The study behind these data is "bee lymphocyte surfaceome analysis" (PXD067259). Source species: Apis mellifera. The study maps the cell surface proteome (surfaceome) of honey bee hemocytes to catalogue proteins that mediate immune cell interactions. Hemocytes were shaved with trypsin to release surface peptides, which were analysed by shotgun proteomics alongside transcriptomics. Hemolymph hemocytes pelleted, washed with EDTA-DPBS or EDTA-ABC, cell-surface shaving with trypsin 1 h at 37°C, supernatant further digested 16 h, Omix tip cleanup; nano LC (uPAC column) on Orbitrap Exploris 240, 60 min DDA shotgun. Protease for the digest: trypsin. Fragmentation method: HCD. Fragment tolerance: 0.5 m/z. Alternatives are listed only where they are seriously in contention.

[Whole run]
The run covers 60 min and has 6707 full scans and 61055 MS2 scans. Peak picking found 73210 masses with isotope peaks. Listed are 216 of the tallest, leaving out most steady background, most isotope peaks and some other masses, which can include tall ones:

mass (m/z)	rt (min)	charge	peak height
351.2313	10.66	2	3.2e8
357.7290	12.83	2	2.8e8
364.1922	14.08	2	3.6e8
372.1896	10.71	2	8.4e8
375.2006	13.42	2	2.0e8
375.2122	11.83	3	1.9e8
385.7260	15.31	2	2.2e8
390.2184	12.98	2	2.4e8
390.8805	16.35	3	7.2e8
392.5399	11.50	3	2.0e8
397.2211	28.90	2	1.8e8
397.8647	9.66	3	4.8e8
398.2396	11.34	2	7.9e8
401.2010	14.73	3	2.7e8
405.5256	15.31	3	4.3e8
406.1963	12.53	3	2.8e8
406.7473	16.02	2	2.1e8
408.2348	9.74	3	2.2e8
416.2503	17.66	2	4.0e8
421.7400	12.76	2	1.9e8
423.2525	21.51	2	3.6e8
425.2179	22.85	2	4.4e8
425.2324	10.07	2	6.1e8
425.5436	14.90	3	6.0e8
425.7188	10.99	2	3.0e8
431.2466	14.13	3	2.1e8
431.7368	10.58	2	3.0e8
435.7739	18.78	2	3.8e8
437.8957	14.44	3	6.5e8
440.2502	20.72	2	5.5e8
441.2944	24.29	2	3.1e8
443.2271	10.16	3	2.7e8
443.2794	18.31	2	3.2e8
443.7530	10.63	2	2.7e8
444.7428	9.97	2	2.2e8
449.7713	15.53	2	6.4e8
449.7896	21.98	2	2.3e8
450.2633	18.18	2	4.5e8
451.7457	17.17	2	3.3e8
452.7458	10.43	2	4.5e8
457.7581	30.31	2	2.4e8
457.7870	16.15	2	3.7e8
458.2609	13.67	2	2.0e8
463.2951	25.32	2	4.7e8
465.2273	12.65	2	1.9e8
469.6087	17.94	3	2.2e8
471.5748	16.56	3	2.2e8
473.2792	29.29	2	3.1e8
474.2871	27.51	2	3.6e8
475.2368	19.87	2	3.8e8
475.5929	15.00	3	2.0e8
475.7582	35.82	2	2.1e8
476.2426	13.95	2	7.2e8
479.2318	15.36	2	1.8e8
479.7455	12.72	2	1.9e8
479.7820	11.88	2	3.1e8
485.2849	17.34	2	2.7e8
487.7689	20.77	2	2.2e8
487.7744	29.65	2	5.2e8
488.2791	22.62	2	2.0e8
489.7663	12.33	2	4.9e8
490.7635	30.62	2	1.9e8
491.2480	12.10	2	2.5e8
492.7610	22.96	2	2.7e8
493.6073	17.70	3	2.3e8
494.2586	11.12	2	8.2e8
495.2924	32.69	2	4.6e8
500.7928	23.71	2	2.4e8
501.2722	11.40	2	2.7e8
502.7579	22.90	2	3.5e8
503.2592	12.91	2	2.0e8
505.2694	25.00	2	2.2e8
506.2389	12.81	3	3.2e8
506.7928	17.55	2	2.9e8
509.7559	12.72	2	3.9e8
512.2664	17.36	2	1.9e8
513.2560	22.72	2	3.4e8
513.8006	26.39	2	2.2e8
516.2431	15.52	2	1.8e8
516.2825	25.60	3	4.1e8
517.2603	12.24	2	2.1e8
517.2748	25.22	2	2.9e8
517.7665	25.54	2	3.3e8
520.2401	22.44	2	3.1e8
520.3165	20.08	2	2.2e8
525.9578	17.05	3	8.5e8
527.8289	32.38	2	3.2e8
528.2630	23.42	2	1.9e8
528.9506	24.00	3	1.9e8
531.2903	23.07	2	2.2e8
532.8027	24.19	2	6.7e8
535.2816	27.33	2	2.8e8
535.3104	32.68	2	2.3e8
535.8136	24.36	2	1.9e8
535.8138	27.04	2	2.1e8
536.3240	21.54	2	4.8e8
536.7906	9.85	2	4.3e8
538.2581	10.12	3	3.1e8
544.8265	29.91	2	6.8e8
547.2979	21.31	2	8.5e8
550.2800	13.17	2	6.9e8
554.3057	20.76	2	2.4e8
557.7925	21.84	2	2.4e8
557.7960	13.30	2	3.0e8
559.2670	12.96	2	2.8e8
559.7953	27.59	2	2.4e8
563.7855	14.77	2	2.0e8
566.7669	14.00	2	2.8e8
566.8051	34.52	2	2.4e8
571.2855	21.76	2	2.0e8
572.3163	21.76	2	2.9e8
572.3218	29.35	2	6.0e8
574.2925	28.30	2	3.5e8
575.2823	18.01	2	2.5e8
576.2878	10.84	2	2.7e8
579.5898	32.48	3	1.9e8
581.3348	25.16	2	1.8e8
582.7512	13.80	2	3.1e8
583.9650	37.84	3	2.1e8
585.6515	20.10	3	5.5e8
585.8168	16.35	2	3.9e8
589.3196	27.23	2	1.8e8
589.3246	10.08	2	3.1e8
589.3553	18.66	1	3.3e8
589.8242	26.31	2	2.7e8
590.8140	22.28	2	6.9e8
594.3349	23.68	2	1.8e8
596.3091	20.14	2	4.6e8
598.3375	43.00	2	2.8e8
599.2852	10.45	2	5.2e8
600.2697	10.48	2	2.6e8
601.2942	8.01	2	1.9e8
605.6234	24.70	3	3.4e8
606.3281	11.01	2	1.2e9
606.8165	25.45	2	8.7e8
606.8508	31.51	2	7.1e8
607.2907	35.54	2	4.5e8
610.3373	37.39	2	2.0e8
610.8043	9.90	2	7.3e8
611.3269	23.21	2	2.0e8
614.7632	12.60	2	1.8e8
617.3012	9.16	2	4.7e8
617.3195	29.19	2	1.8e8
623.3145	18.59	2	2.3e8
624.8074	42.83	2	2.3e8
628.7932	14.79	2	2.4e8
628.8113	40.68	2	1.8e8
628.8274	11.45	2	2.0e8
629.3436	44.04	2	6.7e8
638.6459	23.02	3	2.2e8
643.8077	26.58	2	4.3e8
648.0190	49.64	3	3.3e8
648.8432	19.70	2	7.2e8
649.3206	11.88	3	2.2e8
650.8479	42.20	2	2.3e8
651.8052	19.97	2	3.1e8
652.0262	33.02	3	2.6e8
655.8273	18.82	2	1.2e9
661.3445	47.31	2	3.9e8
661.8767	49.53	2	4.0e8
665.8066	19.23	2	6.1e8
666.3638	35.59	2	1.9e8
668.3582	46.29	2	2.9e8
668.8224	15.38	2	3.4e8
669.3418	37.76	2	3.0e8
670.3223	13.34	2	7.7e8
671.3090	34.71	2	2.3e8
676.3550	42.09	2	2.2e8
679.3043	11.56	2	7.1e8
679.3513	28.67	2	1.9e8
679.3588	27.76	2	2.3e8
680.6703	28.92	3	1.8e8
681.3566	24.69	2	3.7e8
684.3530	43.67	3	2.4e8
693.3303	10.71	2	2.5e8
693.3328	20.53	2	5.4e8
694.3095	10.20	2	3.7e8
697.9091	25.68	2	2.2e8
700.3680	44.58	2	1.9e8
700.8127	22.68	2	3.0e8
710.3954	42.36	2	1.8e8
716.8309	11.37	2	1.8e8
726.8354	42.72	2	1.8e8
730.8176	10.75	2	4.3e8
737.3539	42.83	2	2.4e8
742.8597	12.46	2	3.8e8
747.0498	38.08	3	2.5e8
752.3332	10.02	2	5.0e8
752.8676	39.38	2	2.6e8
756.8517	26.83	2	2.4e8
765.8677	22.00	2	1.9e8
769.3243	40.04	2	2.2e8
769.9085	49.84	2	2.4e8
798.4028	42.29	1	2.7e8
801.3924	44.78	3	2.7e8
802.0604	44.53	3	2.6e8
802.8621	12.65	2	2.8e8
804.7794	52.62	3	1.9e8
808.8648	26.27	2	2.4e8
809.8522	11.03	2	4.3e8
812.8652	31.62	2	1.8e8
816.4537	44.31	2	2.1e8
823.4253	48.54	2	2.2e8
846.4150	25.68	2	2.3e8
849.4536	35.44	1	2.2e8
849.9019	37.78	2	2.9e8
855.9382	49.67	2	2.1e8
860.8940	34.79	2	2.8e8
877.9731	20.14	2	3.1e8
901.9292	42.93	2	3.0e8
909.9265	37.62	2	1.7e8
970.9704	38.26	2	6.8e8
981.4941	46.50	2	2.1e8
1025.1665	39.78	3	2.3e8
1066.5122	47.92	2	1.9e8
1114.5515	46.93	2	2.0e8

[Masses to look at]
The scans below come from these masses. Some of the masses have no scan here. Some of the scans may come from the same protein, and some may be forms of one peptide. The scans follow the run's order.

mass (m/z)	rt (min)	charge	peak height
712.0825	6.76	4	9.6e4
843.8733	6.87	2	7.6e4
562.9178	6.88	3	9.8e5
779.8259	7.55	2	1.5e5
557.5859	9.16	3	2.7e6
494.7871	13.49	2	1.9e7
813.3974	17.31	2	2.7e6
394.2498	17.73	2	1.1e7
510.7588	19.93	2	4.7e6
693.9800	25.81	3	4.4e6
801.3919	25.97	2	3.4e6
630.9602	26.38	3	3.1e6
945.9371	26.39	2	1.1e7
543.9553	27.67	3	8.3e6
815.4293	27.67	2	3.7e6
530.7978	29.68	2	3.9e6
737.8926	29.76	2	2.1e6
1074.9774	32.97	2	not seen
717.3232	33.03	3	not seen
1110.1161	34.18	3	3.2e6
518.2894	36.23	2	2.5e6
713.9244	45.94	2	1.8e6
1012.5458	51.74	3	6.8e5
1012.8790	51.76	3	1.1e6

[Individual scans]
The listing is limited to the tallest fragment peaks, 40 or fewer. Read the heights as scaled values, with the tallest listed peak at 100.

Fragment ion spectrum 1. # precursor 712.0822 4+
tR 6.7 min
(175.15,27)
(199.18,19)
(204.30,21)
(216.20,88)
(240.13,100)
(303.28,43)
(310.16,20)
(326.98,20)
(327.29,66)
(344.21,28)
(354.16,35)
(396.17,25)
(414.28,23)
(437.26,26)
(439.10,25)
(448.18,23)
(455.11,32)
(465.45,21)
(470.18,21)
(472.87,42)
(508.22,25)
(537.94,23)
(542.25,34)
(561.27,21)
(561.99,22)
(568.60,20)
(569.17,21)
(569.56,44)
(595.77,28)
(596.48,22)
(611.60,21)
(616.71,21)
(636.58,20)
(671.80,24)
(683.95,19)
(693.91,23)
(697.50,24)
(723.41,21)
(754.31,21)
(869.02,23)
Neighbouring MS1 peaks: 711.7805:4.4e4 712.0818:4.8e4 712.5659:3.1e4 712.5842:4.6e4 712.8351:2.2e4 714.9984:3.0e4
Matched peaks:
  240.13 b2-H2O
  303.28 y2
  542.25 b5-H2O
  455.11 b4-H2O
  175.15 y1
Possible peptides:
  EQSQSQSQQNQQLQNQQHQQHQR, 0.60
Source protein: Protein lethal(2)essential for life (724449, A0A7M7G737), if the peptide is right

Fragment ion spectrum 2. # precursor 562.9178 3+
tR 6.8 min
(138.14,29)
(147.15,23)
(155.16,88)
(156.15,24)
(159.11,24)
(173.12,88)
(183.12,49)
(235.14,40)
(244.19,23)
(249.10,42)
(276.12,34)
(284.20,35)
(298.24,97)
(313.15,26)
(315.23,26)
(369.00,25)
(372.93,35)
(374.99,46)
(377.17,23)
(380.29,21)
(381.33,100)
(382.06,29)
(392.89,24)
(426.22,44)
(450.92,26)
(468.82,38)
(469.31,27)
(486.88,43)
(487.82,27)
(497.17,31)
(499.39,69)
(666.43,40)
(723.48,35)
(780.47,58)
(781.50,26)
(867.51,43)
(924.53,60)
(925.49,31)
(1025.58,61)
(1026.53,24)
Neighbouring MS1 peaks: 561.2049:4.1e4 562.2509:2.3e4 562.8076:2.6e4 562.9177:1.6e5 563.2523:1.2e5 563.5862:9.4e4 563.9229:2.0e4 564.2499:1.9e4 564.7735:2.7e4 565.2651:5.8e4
Matched peaks:
  381.33 y3
  173.12 a2
  1025.58 y11
  924.53 y10
  780.47 y8
  183.12 b2-H2O
  426.22 b5-H2O
  867.51 y9
  666.43 y6
  723.48 y7
  284.20 y2
  925.49 y10 13C
  781.50 y8 13C
  1026.53 y11 13C
  147.15 y1
Possible peptides:
  EADAGAM(+15.99)TGSGGPTSPHK, 0.99
Source protein: Heterogeneous nuclear ribonucleoprotein K isoform X2 (LOC409007, A0A7M7GP82)

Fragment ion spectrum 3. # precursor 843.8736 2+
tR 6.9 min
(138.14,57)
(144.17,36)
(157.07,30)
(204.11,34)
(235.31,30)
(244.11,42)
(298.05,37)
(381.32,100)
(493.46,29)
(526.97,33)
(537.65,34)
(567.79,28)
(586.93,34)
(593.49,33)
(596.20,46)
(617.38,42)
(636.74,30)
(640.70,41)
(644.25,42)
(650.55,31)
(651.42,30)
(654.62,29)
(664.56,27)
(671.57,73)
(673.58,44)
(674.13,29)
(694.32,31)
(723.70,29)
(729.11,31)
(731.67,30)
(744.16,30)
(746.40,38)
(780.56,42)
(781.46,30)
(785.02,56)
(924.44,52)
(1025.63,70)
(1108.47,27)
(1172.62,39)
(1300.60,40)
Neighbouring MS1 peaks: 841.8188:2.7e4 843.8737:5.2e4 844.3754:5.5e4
The same neutral mass as scan 2, in a different charge state and at about the same time. Shared peaks include scan 2's y3, y7, y8, y10 and y11.
Matched peaks:
  381.32 y3
  1025.63 y11
  924.44 y10
  780.56 y8
  644.25 b7-H2O
  1300.60 y14
  1172.62 y12
  298.05 b3-H2O
  586.93 y12^2+
  744.16 y16^2+
  723.70 y7
Possible peptides:
  EADAGAM(+15.99)TGSGGPTSPHK, 0.90
Source protein: Heterogeneous nuclear ribonucleoprotein K isoform X2 (LOC409007, A0A7M7GP82)

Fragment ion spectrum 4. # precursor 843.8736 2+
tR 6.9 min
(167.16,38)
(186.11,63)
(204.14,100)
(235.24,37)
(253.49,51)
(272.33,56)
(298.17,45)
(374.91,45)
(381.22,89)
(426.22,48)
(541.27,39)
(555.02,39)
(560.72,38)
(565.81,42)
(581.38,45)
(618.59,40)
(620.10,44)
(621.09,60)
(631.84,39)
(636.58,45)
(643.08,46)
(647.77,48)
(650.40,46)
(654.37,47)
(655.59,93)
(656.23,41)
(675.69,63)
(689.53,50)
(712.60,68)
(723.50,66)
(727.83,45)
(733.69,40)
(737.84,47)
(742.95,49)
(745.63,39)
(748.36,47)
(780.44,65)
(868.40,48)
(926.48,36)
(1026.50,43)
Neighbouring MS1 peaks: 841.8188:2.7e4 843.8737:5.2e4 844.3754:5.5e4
Same precursor as scan 3 and at about the same time. The peaks in common include scan 3's y3, y7 and y8.
Matched peaks:
  381.22 y3
  723.50 y7
  780.44 y8
  426.22 b5-H2O
  298.17 b3-H2O
Possible peptides:
  EADAGAM(+15.99)TGSGGPTSPHK, 0.60
Source protein: Heterogeneous nuclear ribonucleoprotein K isoform X2 (LOC409007, A0A7M7GP82), if the peptide is right

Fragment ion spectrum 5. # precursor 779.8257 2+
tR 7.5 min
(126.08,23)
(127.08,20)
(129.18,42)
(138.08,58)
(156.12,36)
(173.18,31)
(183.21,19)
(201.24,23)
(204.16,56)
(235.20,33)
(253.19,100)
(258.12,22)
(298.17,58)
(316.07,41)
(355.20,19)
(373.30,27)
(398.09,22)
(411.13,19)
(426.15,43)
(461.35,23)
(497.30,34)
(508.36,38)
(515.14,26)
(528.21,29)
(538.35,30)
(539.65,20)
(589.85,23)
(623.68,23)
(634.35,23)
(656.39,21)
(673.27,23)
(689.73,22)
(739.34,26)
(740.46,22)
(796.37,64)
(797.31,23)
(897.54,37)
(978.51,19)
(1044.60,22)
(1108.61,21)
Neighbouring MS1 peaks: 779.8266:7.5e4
Against scan 2, the neutral mass is about 128.09 Da lighter. Shifted by that mass: that scan's y2 to 156.12 (y1 here), y3 to 253.19 (y2 here), y6 to 538.35 (y5 here), y9 to 739.34 (y8 here), y10 to 796.37 (y9 here).
Matched peaks:
  253.19 y2
  796.37 y9
  138.08 y1-H2O
  298.17 b3-H2O
  426.15 b5-H2O
  316.07 b3
  897.54 y10
  156.12 y1
  497.30 b6-H2O
  235.20 y2-H2O
  173.18 a2
  538.35 y5
  739.34 y8
  515.14 b6
  797.31 y9 13C
  201.24 b2
  634.35 y7-H2O or a7
  1044.60 y11
  183.21 b2-H2O
Possible peptides:
  EADAGAM(+15.99)TGSGGPTSPH, 0.98
Source protein: Heterogeneous nuclear ribonucleoprotein K isoform X2 (LOC409007, A0A7M7GP82)

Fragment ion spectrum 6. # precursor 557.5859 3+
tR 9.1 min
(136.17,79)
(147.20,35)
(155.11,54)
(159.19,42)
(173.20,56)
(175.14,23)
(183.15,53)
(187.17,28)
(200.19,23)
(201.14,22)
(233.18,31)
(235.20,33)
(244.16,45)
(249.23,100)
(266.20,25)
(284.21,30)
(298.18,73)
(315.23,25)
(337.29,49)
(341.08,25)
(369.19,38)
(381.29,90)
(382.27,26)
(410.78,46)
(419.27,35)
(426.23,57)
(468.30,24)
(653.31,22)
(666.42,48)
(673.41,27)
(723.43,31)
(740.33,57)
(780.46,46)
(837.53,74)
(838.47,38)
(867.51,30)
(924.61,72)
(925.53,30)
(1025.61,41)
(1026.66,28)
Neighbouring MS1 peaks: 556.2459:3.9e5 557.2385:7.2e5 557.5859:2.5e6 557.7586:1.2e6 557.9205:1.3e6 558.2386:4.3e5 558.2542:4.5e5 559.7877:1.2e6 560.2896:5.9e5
Against scan 2, the neutral mass is about 16.00 Da lighter. The peaks in common include that scan's y2, y3, y6, y7, y8, y9, y10 and y11.
Matched peaks:
  381.29 y3
  298.18 b3-H2O
  924.61 y10
  426.23 b5-H2O
  173.20 a2
  183.15 b2-H2O
  666.42 y6
  780.46 y8
  1025.61 y11
  369.19 b4-H2O
  147.20 y1
  723.43 y7
  925.53 y10 13C
  867.51 y9
  284.21 y2
  1026.66 y11 13C
  382.27 y3 13C
  266.20 y2-H2O
  468.30 y4
Possible peptides:
  EADAGAMTGSGGPTSPHK, 0.99
Source protein: Heterogeneous nuclear ribonucleoprotein K isoform X2 (LOC409007, A0A7M7GP82)

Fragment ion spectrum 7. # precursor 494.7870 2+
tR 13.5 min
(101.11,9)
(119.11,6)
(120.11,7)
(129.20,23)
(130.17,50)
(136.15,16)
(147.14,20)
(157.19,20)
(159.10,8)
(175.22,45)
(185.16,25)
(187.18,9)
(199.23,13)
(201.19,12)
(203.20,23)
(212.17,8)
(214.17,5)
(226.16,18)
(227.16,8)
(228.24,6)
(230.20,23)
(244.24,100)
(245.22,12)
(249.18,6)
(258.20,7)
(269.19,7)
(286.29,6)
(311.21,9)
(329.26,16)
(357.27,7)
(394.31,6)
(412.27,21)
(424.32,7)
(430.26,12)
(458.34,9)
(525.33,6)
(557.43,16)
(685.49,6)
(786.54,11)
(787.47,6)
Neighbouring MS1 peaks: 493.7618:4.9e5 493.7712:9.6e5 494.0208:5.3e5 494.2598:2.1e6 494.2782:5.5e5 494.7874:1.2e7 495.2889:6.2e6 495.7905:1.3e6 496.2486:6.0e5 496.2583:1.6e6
Matched peaks:
  244.24 y2
  130.17 y1-NH3
  175.22 a2
  185.16 b2-H2O
  203.20 b2
  129.20 y1-H2O
  147.14 y1
  226.16 y2-H2O
  557.43 y5
  786.54 y7
  458.34 y4
  357.27 y3
  685.49 y6
  286.29 b3-H2O
  787.47 y7 13C
Possible peptides:
  TTTQVTIPK, 0.99
Source protein: Heterogeneous nuclear ribonucleoprotein K isoform X2 (LOC409007, A0A7M7GP82)

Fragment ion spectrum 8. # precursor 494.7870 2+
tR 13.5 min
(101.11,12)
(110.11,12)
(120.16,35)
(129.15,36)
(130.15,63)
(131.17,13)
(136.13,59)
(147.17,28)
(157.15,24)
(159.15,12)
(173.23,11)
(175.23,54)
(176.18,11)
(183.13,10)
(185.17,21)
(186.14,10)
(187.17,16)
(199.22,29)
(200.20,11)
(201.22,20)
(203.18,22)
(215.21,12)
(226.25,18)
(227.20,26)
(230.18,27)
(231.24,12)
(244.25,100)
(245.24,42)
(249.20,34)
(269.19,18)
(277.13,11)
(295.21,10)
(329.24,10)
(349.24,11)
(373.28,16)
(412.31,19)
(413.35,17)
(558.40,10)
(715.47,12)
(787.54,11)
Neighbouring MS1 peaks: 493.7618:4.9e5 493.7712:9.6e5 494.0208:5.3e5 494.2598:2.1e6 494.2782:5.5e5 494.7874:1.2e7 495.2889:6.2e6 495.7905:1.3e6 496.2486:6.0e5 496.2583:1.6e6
The same precursor as scan 7 and at about the same time. Shared peaks include that scan's b2, y1 and y2.
Matched peaks:
  244.25 y2
  130.15 y1-NH3
  175.23 a2
  129.15 y1-H2O
  147.17 y1
  227.20 y2-NH3
  203.18 b2
  185.17 b2-H2O
  226.25 y2-H2O
Possible peptides:
  TTTQVTIPK, 0.90
Source protein: Heterogeneous nuclear ribonucleoprotein K isoform X2 (LOC409007, A0A7M7GP82)

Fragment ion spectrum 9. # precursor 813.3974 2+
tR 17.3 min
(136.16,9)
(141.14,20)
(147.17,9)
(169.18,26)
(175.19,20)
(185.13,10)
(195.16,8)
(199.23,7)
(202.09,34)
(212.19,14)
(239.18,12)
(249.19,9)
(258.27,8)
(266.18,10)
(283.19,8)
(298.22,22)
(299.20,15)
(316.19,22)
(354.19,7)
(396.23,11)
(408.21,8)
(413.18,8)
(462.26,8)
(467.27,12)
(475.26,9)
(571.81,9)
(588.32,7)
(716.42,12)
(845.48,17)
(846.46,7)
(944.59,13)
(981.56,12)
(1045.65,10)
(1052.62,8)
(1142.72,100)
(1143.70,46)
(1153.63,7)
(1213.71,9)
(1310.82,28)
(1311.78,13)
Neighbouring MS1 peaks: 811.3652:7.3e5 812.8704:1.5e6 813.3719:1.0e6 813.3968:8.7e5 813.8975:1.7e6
Matched peaks:
  1142.72 y10
  1143.70 y10 13C
  202.09 b2
  1310.82 y12
  298.22 b3-H2O
  316.19 b3
  175.19 y1
  845.48 y7
  1311.78 y12 13C
  944.59 y8
  716.42 y6
  467.27 b5-NH3
  396.23 b4-NH3
  1045.65 y9
  185.13 b2-NH3
  571.81 y10^2+
  1213.71 y11
  475.26 y4
  413.18 b4
  588.32 y5
  846.46 y7 13C
Possible peptides:
  SNNPAPTVEQINADR, 0.99
Source protein: RNA helicase aquarius (413548, A0A7M7R6Q9)

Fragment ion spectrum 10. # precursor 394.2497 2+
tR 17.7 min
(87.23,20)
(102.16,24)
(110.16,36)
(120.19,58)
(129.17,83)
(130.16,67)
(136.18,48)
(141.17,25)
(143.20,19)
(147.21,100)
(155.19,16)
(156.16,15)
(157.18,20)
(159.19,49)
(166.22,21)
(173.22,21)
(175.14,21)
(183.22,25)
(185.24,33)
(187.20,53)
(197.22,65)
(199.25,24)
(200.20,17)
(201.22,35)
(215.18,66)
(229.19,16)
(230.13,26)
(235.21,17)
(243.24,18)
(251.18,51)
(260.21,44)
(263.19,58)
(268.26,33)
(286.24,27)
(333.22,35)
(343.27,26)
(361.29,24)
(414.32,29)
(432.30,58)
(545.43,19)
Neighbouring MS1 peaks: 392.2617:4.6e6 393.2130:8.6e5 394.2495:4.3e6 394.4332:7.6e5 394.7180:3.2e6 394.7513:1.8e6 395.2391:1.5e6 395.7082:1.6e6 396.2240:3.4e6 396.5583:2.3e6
Matched peaks:
  147.21 y1
  129.17 y1-H2O
  215.18 a2
  432.30 y4
  260.21 y2
  414.32 y4-H2O
  343.27 y3-H2O
  361.29 y3
  102.16 a1
  545.43 y5
  243.24 b2
Possible peptides:
  ELIATIK, 0.90
Source protein: Heterogeneous nuclear ribonucleoprotein K isoform X2 (LOC409007, A0A7M7GP82)

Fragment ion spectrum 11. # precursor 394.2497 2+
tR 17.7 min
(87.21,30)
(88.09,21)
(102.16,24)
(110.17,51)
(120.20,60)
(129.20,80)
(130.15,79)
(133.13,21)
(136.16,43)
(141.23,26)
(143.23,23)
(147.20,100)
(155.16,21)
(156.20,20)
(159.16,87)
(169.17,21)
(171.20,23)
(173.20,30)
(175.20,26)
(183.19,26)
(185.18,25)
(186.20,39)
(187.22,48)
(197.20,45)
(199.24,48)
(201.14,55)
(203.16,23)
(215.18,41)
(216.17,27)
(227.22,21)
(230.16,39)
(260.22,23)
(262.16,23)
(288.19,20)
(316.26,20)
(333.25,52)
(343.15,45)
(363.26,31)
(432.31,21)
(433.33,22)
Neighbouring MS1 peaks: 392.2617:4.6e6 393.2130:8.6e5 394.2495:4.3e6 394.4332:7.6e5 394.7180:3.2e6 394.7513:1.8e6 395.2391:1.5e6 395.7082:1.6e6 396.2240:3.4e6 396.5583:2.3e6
Matched peaks: none made
Possible peptides: unknown

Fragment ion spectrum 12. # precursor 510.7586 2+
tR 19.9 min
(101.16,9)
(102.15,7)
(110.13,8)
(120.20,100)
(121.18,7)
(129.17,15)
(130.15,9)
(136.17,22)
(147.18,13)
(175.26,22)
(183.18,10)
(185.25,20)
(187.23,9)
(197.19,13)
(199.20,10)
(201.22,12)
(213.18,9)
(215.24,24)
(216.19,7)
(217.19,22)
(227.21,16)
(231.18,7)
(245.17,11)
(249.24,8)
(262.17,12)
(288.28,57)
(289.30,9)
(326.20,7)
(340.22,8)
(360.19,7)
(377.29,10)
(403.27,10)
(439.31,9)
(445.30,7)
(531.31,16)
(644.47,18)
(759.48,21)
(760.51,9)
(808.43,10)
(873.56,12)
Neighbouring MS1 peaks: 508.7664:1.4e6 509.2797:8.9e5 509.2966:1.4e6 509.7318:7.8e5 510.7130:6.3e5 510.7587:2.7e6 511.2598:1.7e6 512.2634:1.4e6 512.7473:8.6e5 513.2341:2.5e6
Matched peaks:
  288.28 y2
  175.26 y1
  759.48 y6
  644.47 y5
  531.31 y4
  873.56 y7
  262.17 b2
  245.17 b2-NH3
  377.29 b3
  403.27 y3
  760.51 y6 13C
  360.19 b3-NH3
Possible peptides:
  FNDLQDLR, 0.99
Source protein: small monomeric GTPase (413246, A0A7M7IGB4)

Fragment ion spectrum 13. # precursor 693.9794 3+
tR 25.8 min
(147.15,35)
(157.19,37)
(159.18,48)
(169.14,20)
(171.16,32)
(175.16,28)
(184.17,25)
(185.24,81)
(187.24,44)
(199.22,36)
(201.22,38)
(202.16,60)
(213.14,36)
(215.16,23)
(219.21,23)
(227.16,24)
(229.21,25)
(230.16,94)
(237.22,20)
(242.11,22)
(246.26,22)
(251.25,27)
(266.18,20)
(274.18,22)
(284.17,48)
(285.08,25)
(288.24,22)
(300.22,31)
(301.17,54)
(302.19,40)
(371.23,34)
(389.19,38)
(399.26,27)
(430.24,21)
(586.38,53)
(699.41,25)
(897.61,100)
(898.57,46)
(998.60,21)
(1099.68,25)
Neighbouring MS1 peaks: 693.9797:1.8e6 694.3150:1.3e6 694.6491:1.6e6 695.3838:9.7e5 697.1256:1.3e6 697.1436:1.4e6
Matched peaks:
  897.61 y9
  230.16 b2
  202.16 a2
  301.17 b3
  586.38 y6
  159.18 Imm-W
  284.17 y2
  898.57 y9 13C
  213.14 b2-NH3
  147.15 y1
  300.22 y9^3+
  699.41 y7
  1099.68 y11
  998.60 y10
  430.24 b4
  266.18 y2-H2O
Possible peptides:
  NDAESWDYTTPTLGSSAHK, 0.99
Source protein: Heterogeneous nuclear ribonucleoprotein L isoform X1 (LOC410674, A0A7M7H0L0)

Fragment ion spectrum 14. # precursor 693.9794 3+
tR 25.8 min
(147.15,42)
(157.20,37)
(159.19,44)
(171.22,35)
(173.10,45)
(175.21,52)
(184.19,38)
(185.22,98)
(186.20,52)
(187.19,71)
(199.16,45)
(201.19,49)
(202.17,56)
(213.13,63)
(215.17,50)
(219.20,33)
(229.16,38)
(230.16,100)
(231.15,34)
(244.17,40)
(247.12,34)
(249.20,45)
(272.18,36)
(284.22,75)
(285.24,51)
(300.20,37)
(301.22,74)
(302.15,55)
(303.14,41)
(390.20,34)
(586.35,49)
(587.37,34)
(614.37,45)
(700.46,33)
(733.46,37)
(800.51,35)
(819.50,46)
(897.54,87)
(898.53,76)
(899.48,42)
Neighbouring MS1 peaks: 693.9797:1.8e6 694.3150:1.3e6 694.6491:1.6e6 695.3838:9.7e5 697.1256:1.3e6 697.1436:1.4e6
The same precursor as scan 13 and at about the same time. Recurring here: that scan's b2, b3, y1, y2, y6, y9 and y9^3+.
Matched peaks:
  230.16 b2
  897.54 y9
  284.22 y2
  301.22 b3
  202.17 a2
  586.35 y6
  159.19 Imm-W
  147.15 y1
  300.20 y9^3+
  800.51 y8
Possible peptides:
  NDAESWDYTTPTLGSSAHK, 0.90
Source protein: Heterogeneous nuclear ribonucleoprotein L isoform X1 (LOC410674, A0A7M7H0L0)

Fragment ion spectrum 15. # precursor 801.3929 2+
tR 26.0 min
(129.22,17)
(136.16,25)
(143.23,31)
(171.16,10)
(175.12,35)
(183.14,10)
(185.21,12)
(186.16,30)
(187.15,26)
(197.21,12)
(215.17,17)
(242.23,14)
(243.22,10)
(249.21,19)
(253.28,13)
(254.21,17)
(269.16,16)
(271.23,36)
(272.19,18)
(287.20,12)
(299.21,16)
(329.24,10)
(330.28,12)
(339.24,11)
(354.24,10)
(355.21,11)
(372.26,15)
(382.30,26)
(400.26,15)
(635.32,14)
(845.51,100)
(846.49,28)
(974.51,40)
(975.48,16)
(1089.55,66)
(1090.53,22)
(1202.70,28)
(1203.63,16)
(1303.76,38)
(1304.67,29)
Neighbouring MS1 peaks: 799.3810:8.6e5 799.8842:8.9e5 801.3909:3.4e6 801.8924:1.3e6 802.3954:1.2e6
Matched peaks:
  845.51 y8
  1089.55 y10
  974.51 y9
  1303.76 y12
  271.23 a4
  175.12 y1
  186.16 b3
  1304.67 y12 13C
  1202.70 y11
  846.49 y8 13C
  382.30 b5-H2O
  1090.53 y10 13C
  129.22 b2
  975.48 y9 13C
  299.21 b4
  1203.63 y11 13C
  372.26 a5
  400.26 b5
  635.32 y6
Possible peptides:
  GAGITIDEPLSGSNDR, 0.99
Source protein: Heterogeneous nuclear ribonucleoprotein K isoform X2 (LOC409007, A0A7M7GP82)

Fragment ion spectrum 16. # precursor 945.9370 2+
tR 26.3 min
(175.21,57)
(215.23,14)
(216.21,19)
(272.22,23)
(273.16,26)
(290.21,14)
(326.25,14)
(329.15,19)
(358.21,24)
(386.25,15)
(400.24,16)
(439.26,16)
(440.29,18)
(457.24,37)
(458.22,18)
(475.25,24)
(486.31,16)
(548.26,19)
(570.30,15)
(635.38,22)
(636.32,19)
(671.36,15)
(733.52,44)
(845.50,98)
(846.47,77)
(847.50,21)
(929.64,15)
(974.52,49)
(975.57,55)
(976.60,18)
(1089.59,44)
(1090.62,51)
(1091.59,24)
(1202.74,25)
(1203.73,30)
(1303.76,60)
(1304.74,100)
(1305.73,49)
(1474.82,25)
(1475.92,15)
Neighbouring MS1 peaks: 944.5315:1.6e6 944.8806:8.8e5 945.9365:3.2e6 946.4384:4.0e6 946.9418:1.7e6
Against scan 15, the neutral mass is about 289.09 Da heavier. Recurring here: scan 15's y1, y6, y8, y9, y10, y11 and y12. Shifted by that mass: scan 15's b3 to 475.25 (b6 here).
Matched peaks:
  845.50 y8
  1303.76 y12
  175.21 y1
  974.52 y9
  1089.59 y10
  457.24 b6-H2O
  273.16 y2-NH3 or b3-NH3
  1202.74 y11
  475.25 b6
  272.22 b3-H2O or y2-H2O
  635.38 y6
  548.26 y5
  329.15 b4-H2O
  400.24 b5-H2O
  671.36 b8-H2O
  386.25 y3-H2O
  570.30 b7-H2O
  290.21 b3 or y2
Possible peptides:
  SDSGAGITIDEPLSGSNDR, 0.99
Source protein: Heterogeneous nuclear ribonucleoprotein K isoform X2 (LOC409007, A0A7M7GP82)

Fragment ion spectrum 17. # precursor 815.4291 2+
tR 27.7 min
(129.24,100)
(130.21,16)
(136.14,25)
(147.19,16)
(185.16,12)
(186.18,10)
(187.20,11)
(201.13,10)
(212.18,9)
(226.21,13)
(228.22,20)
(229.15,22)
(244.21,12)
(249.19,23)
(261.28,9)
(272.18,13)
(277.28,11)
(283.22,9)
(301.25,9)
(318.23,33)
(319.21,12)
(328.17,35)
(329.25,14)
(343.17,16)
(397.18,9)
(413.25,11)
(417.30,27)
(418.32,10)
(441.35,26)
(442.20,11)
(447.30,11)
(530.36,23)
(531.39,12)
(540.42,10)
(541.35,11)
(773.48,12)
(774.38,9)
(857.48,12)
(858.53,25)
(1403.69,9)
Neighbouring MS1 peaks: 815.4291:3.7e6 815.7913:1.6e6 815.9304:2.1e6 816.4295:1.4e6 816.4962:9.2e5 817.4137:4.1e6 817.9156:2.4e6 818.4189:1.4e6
Matched peaks:
  129.24 y1-H2O
  318.23 y3
  417.30 y4
  530.36 y5
  228.22 b2
  343.17 b3
  147.19 y1
  244.21 y2-NH3
  857.48 y8
  773.48 b7
  541.35 b5-H2O
  418.32 y4 13C
  261.28 y2
  301.25 y3-NH3
Possible peptides:
  VKDTDDVPMVLVGNK, 0.99
Source protein: small monomeric GTPase (413246, A0A7M7IGB4)

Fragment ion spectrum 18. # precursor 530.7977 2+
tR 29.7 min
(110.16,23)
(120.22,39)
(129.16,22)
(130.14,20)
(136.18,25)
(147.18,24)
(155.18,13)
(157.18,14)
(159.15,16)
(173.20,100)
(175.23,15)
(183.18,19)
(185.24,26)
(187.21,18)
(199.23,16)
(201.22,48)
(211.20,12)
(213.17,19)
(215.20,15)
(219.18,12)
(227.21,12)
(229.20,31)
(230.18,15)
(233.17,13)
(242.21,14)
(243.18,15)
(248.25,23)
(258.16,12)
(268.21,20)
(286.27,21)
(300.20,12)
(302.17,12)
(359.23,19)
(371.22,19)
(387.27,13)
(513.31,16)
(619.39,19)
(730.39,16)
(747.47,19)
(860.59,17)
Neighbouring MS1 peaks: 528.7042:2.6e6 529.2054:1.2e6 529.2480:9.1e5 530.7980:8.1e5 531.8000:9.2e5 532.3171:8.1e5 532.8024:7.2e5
Matched peaks:
  173.20 a2
  201.22 b2
  147.18 y1
  248.25 y2
  129.16 y1-H2O
  286.27 a3
  747.47 y6
  359.23 y3-H2O
  183.18 b2-H2O
  619.39 y5
  860.59 y7
  730.39 y6-NH3
Possible peptides:
  SLIQELETK, 0.99
Source protein: Signal transducer and activator of transcription (413742, A0A7M7R9V1)

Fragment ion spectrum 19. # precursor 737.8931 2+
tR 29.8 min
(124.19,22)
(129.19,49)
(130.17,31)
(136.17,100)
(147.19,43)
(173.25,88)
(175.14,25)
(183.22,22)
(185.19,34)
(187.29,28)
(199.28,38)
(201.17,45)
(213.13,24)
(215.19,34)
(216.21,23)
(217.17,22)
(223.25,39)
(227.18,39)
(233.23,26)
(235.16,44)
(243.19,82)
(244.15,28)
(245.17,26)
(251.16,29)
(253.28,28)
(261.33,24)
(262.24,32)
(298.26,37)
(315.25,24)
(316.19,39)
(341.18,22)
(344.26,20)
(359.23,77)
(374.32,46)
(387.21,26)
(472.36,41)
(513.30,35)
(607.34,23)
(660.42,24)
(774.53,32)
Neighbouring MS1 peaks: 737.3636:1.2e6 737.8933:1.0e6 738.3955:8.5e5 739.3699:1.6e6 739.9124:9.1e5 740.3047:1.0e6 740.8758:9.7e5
Matched peaks:
  136.17 Imm-Y
  173.25 a2
  359.23 y3
  129.19 y1-H2O
  201.17 b2
  147.19 y1
  472.36 y4
  316.19 b3
  298.26 b3-H2O
  262.24 y2
  387.21 a4
  183.22 b2-H2O
  341.18 y3-H2O
Possible peptides:
  LSDVTNPYILPDK, 0.99
Source protein: Heterogeneous nuclear ribonucleoprotein L isoform X1 (LOC410674, A0A7M7H0L0)

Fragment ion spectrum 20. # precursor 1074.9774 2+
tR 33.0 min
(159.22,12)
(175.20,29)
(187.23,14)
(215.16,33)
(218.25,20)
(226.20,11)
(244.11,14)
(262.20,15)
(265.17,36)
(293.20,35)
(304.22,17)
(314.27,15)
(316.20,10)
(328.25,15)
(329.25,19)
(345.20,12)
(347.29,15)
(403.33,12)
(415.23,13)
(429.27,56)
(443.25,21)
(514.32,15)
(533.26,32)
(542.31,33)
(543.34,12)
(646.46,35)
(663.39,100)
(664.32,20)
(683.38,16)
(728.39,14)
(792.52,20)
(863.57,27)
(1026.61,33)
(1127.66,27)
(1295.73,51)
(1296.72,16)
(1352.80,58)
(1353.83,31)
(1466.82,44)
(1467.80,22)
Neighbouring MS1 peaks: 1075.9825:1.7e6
Matched peaks:
  663.39 y5
  1352.80 y12
  1295.73 y11
  1466.82 y13
  265.17 a2
  293.20 b2
  646.46 y5-NH3
  1026.61 y8
  1353.83 y12 13C
  175.20 y1
  863.57 y7
  1127.66 y9
  1467.80 y13 13C
  792.52 y6
  664.32 y5 13C
  304.22 y2
  683.38 b5
  1296.72 y11 13C
  403.33 y3
Possible peptides:
  YEENFNGPATYAEPYVER, 0.99
Source protein: Heterogeneous nuclear ribonucleoprotein L isoform X1 (LOC410674, A0A7M7H0L0)

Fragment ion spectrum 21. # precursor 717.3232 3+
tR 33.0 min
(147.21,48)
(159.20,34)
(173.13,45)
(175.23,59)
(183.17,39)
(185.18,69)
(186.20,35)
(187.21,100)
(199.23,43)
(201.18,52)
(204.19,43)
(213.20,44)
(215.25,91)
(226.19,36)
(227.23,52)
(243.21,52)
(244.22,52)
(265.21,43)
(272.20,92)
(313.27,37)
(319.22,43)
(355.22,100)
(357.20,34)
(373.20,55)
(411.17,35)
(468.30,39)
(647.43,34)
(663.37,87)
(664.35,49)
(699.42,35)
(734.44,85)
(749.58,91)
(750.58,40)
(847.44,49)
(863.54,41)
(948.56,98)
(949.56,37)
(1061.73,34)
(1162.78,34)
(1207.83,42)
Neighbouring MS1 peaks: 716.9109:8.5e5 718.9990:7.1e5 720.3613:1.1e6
Matched peaks:
  663.37 y5
  175.23 y1
  664.35 y5 13C
  265.21 a2
  863.54 y7
Possible peptides:
  YEENFNGPATYAEPYVER as its M+1 isotope, 0.55
  NQEGENTTVNNSNKEESQK, 0.05
Source protein: Heterogeneous nuclear ribonucleoprotein L isoform X1 (LOC410674, A0A7M7H0L0), if the peptide is right

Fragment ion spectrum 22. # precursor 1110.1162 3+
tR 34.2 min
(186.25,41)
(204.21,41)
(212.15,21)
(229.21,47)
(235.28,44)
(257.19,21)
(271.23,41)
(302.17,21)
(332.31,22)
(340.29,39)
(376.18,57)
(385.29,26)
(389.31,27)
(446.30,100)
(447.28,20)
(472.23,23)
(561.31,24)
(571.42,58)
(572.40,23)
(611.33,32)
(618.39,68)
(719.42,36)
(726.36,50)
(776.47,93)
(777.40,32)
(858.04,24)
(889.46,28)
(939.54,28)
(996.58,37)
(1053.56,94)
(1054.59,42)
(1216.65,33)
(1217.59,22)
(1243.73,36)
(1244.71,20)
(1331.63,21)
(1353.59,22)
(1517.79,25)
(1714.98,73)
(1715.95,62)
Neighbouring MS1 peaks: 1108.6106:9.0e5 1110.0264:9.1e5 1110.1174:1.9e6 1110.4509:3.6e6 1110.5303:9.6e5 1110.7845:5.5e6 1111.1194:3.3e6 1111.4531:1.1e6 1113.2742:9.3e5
Matched peaks:
  446.30 y5
  1053.56 y12
  776.47 y9
  618.39 y7
  1054.59 y12 13C
  186.25 y2-H2O
  271.23 b3
  204.21 y2
  996.58 y11
  719.42 y8
  1216.65 y13
  777.40 y9 13C
  889.46 y25-H2O^3+
  939.54 y10
  389.31 y4
  385.29 b4
  1517.79 y16
  561.31 y6
  1353.59 b12-NH3
  332.31 y3
  1217.59 y13 13C
  1331.63 y14
  447.28 y5 13C
Possible peptides:
  GVNNPYDPHNFDDYYADDYGGYGTGDGGQGK, 0.99
Source protein: Heterogeneous nuclear ribonucleoprotein K isoform X2 (LOC409007, A0A7M7GP82)

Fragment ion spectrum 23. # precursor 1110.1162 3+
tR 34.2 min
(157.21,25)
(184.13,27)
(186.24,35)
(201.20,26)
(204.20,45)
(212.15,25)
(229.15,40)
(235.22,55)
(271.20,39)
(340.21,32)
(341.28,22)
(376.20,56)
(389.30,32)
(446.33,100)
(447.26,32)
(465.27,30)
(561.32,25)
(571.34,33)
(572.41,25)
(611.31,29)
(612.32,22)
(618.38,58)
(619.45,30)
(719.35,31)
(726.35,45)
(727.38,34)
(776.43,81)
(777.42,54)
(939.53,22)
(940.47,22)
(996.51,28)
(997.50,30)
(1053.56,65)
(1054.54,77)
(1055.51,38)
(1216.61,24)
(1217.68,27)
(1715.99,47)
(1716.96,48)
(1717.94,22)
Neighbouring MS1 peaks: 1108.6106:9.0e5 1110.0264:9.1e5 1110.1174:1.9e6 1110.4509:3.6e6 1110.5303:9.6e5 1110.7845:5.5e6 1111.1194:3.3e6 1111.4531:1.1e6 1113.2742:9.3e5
Same precursor as scan 22 and at about the same time. The peaks in common include that scan's y6, y7, y8, y9, y10, y11, y12 and y13.
Matched peaks:
  446.33 y5
  776.43 y9
  1053.56 y12
  618.38 y7
  204.20 y2
  271.20 b3
  186.24 y2-H2O
  447.26 y5 13C
  389.30 y4
  719.35 y8
  619.45 y7 13C
  465.27 b5-NH3
  996.51 y11
  157.21 b2
  561.32 y6
  1216.61 y13
  939.53 y10
Possible peptides:
  GVNNPYDPHNFDDYYADDYGGYGTGDGGQGK, 0.90
Source protein: Heterogeneous nuclear ribonucleoprotein K isoform X2 (LOC409007, A0A7M7GP82)

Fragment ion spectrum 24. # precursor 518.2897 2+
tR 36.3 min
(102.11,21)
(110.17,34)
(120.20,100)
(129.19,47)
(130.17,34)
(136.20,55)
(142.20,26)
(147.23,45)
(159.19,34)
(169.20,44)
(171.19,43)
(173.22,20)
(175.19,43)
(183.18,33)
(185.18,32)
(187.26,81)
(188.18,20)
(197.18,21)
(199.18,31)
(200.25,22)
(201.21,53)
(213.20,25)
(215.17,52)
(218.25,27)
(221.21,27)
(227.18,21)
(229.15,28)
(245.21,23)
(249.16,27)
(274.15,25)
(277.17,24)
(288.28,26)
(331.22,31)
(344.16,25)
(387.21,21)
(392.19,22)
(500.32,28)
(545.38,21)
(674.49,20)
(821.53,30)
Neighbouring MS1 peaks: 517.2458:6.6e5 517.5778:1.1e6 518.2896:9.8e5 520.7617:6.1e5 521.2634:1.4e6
Matched peaks:
  120.20 Imm-F
  187.26 a2
  215.17 b2
  129.19 y1-H2O
  147.23 y1
  331.22 y3
  821.53 y7
  218.25 y2
  545.38 y5
  197.18 b2-H2O
  674.49 y6
Possible peptides:
  LTFEDVLAK, 0.99
Source protein: RNA helicase aquarius (413548, A0A7M7R6Q9)

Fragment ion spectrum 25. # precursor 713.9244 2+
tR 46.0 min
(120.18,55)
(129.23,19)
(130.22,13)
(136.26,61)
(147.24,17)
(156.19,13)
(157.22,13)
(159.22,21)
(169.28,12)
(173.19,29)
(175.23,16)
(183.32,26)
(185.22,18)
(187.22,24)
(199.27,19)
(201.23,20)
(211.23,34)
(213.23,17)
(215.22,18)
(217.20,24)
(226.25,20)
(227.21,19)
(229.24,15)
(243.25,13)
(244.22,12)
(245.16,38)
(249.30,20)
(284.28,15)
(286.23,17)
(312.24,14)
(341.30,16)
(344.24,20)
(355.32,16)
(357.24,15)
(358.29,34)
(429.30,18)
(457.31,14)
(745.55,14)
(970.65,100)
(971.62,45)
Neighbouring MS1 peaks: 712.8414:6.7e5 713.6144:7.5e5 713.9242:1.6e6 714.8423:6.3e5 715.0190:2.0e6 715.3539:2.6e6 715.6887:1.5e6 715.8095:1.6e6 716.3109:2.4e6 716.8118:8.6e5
Matched peaks:
  970.65 y9
  120.18 Imm-F
  971.62 y9 13C
  211.23 b2
  358.29 b3
  183.32 a2
  429.30 a4
  175.23 y1
  357.24 y3-H2O
  745.55 y7
  457.31 b4
Possible peptides:
  LPFVPQVGLTTVR, 0.65
Source protein: RNA helicase aquarius (413548, A0A7M7R6Q9), if the peptide is right

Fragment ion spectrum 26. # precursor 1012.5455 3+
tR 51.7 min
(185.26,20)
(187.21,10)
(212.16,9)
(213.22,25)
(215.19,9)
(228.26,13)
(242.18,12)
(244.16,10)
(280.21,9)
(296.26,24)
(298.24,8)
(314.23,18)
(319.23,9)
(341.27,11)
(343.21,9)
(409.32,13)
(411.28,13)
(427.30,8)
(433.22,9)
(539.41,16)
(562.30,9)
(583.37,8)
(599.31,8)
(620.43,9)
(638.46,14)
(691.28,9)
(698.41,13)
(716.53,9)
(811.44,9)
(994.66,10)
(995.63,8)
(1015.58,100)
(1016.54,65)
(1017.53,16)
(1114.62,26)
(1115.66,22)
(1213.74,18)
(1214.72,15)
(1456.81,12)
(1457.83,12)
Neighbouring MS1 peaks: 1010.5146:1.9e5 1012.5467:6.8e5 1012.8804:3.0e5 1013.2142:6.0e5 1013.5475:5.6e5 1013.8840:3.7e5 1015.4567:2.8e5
Matched peaks:
  1015.58 y9
  1016.54 y9 13C
  1114.62 y10
  213.22 b2
  296.26 b3-H2O
  1115.66 y10 13C
  185.26 a2
  1213.74 y11
  314.23 b3
  1214.72 y11 13C
  409.32 b4-H2O
  698.41 b7-H2O
  1456.81 y13
  1457.83 y13 13C
  244.16 y2-H2O
  433.22 y4
  716.53 b7
  620.43 b12^2+
  691.28 y6
  562.30 y5
  319.23 y3
  811.44 b8-H2O
  583.37 b6-H2O
  427.30 b4
Possible peptides:
  VLTISSDLPTVLQVLNEVVPNLEENGSR, 0.90
Source protein: Heterogeneous nuclear ribonucleoprotein K isoform X2 (LOC409007, A0A7M7GP82)

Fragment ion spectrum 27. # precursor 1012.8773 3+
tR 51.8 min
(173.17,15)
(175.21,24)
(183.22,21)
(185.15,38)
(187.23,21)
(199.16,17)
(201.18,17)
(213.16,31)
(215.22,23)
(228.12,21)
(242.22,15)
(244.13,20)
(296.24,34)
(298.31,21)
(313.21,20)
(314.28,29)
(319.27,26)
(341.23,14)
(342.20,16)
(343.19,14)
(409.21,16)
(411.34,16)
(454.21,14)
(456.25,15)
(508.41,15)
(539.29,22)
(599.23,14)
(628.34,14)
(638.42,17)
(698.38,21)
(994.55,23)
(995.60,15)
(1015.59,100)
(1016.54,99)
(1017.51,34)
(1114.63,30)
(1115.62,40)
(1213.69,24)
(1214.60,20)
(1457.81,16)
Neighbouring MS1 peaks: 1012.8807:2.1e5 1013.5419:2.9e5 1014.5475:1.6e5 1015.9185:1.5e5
Against scan 26, this peptide measures about 1.00 Da heavier. Recurring here: scan 26's b2, b3 and y3.
Matched peaks:
  1016.54 y9
  1115.62 y10
  185.15 a2
  1017.51 y9 13C
  296.24 b3-H2O
  213.16 b2
  314.28 b3
  319.27 y3
  175.21 y1
  698.38 b7-H2O
  244.13 y2-H2O
  1457.81 y13
Possible peptides:
  VLTISSDLPTVLQVLNEVVPNLEEN(+0.98)GSR, 0.75
  VLTISSDLPTVLQVLNEVVPN(+0.98)LEENGSR, 0.10
Source protein: Heterogeneous nuclear ribonucleoprotein K isoform X2 (LOC409007, A0A7M7GP82)

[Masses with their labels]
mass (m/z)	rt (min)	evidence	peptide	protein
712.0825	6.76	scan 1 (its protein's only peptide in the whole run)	EQSQSQSQQNQQLQNQQHQQHQR (uncertain)	Protein lethal(2)essential for life (A0A7M7G737), if the peptide is right (rests on one peptide)
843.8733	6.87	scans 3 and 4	EADAGAM(+15.99)TGSGGPTSPHK	Heterogeneous nuclear ribonucleoprotein K isoform X2 (A0A7M7GP82)
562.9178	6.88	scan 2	EADAGAM(+15.99)TGSGGPTSPHK	Heterogeneous nuclear ribonucleoprotein K isoform X2 (A0A7M7GP82)
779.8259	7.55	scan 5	EADAGAM(+15.99)TGSGGPTSPH	Heterogeneous nuclear ribonucleoprotein K isoform X2 (A0A7M7GP82)
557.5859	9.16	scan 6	EADAGAMTGSGGPTSPHK	Heterogeneous nuclear ribonucleoprotein K isoform X2 (A0A7M7GP82)
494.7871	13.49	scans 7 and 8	TTTQVTIPK	Heterogeneous nuclear ribonucleoprotein K isoform X2 (A0A7M7GP82)
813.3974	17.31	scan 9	SNNPAPTVEQINADR	RNA helicase aquarius (A0A7M7R6Q9)
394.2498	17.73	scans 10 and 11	ELIATIK	Heterogeneous nuclear ribonucleoprotein K isoform X2 (A0A7M7GP82)
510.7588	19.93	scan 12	FNDLQDLR	small monomeric GTPase (A0A7M7IGB4)
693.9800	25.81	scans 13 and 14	NDAESWDYTTPTLGSSAHK	Heterogeneous nuclear ribonucleoprotein L isoform X1 (A0A7M7H0L0)
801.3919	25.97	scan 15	GAGITIDEPLSGSNDR	Heterogeneous nuclear ribonucleoprotein K isoform X2 (A0A7M7GP82)
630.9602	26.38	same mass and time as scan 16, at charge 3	SDSGAGITIDEPLSGSNDR	Heterogeneous nuclear ribonucleoprotein K isoform X2 (A0A7M7GP82)
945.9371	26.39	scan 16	SDSGAGITIDEPLSGSNDR	Heterogeneous nuclear ribonucleoprotein K isoform X2 (A0A7M7GP82)
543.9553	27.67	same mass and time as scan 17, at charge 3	VKDTDDVPMVLVGNK	small monomeric GTPase (A0A7M7IGB4)
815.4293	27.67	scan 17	VKDTDDVPMVLVGNK	small monomeric GTPase (A0A7M7IGB4)
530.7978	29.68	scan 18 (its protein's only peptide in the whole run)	SLIQELETK	Signal transducer and activator of transcription (A0A7M7R9V1) (rests on one peptide)
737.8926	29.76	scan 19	LSDVTNPYILPDK	Heterogeneous nuclear ribonucleoprotein L isoform X1 (A0A7M7H0L0)
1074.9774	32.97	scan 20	YEENFNGPATYAEPYVER	Heterogeneous nuclear ribonucleoprotein L isoform X1 (A0A7M7H0L0)
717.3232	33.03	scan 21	YEENFNGPATYAEPYVER as its M+1 isotope (uncertain)	Heterogeneous nuclear ribonucleoprotein L isoform X1 (A0A7M7H0L0), if the peptide is right
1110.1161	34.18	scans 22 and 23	GVNNPYDPHNFDDYYADDYGGYGTGDGGQGK	Heterogeneous nuclear ribonucleoprotein K isoform X2 (A0A7M7GP82)
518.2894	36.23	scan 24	LTFEDVLAK	RNA helicase aquarius (A0A7M7R6Q9)
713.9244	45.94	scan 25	LPFVPQVGLTTVR (uncertain)	RNA helicase aquarius (A0A7M7R6Q9), if the peptide is right
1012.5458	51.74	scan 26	VLTISSDLPTVLQVLNEVVPNLEENGSR	Heterogeneous nuclear ribonucleoprotein K isoform X2 (A0A7M7GP82)
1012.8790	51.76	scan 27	VLTISSDLPTVLQVLNEVVPNLEEN(+0.98)GSR (site uncertain)	Heterogeneous nuclear ribonucleoprotein K isoform X2 (A0A7M7GP82)

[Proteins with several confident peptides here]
- Scans 2, 3, 5, 6, 7, 8, 10, 15, 16, 22, 23, 26 and 27: 8 peptides of Heterogeneous nuclear ribonucleoprotein K isoform X2 (LOC409007, A0A7M7GP82). These scans cover residues 49-66, 117-144, 213-219, 225-255, 399-407 and 426-444 of its 473 residues. Scan 4 may belong here too.
- Scans 9 and 24: 2 peptides of RNA helicase aquarius (413548, A0A7M7R6Q9). These scans cover residues 9-23 and 749-757 of its 1442 residues. Scan 25 may belong here too.
- Scans 12 and 17: 2 peptides of small monomeric GTPase (413246, A0A7M7IGB4). These scans cover residues 90-97 and 103-117 of its 184 residues.
- Scans 13, 14, 19 and 20: 3 peptides of Heterogeneous nuclear ribonucleoprotein L isoform X1 (LOC410674, A0A7M7H0L0). These scans cover residues 129-147, 189-206 and 321-333 of its 479 residues. Scan 21 may belong here too.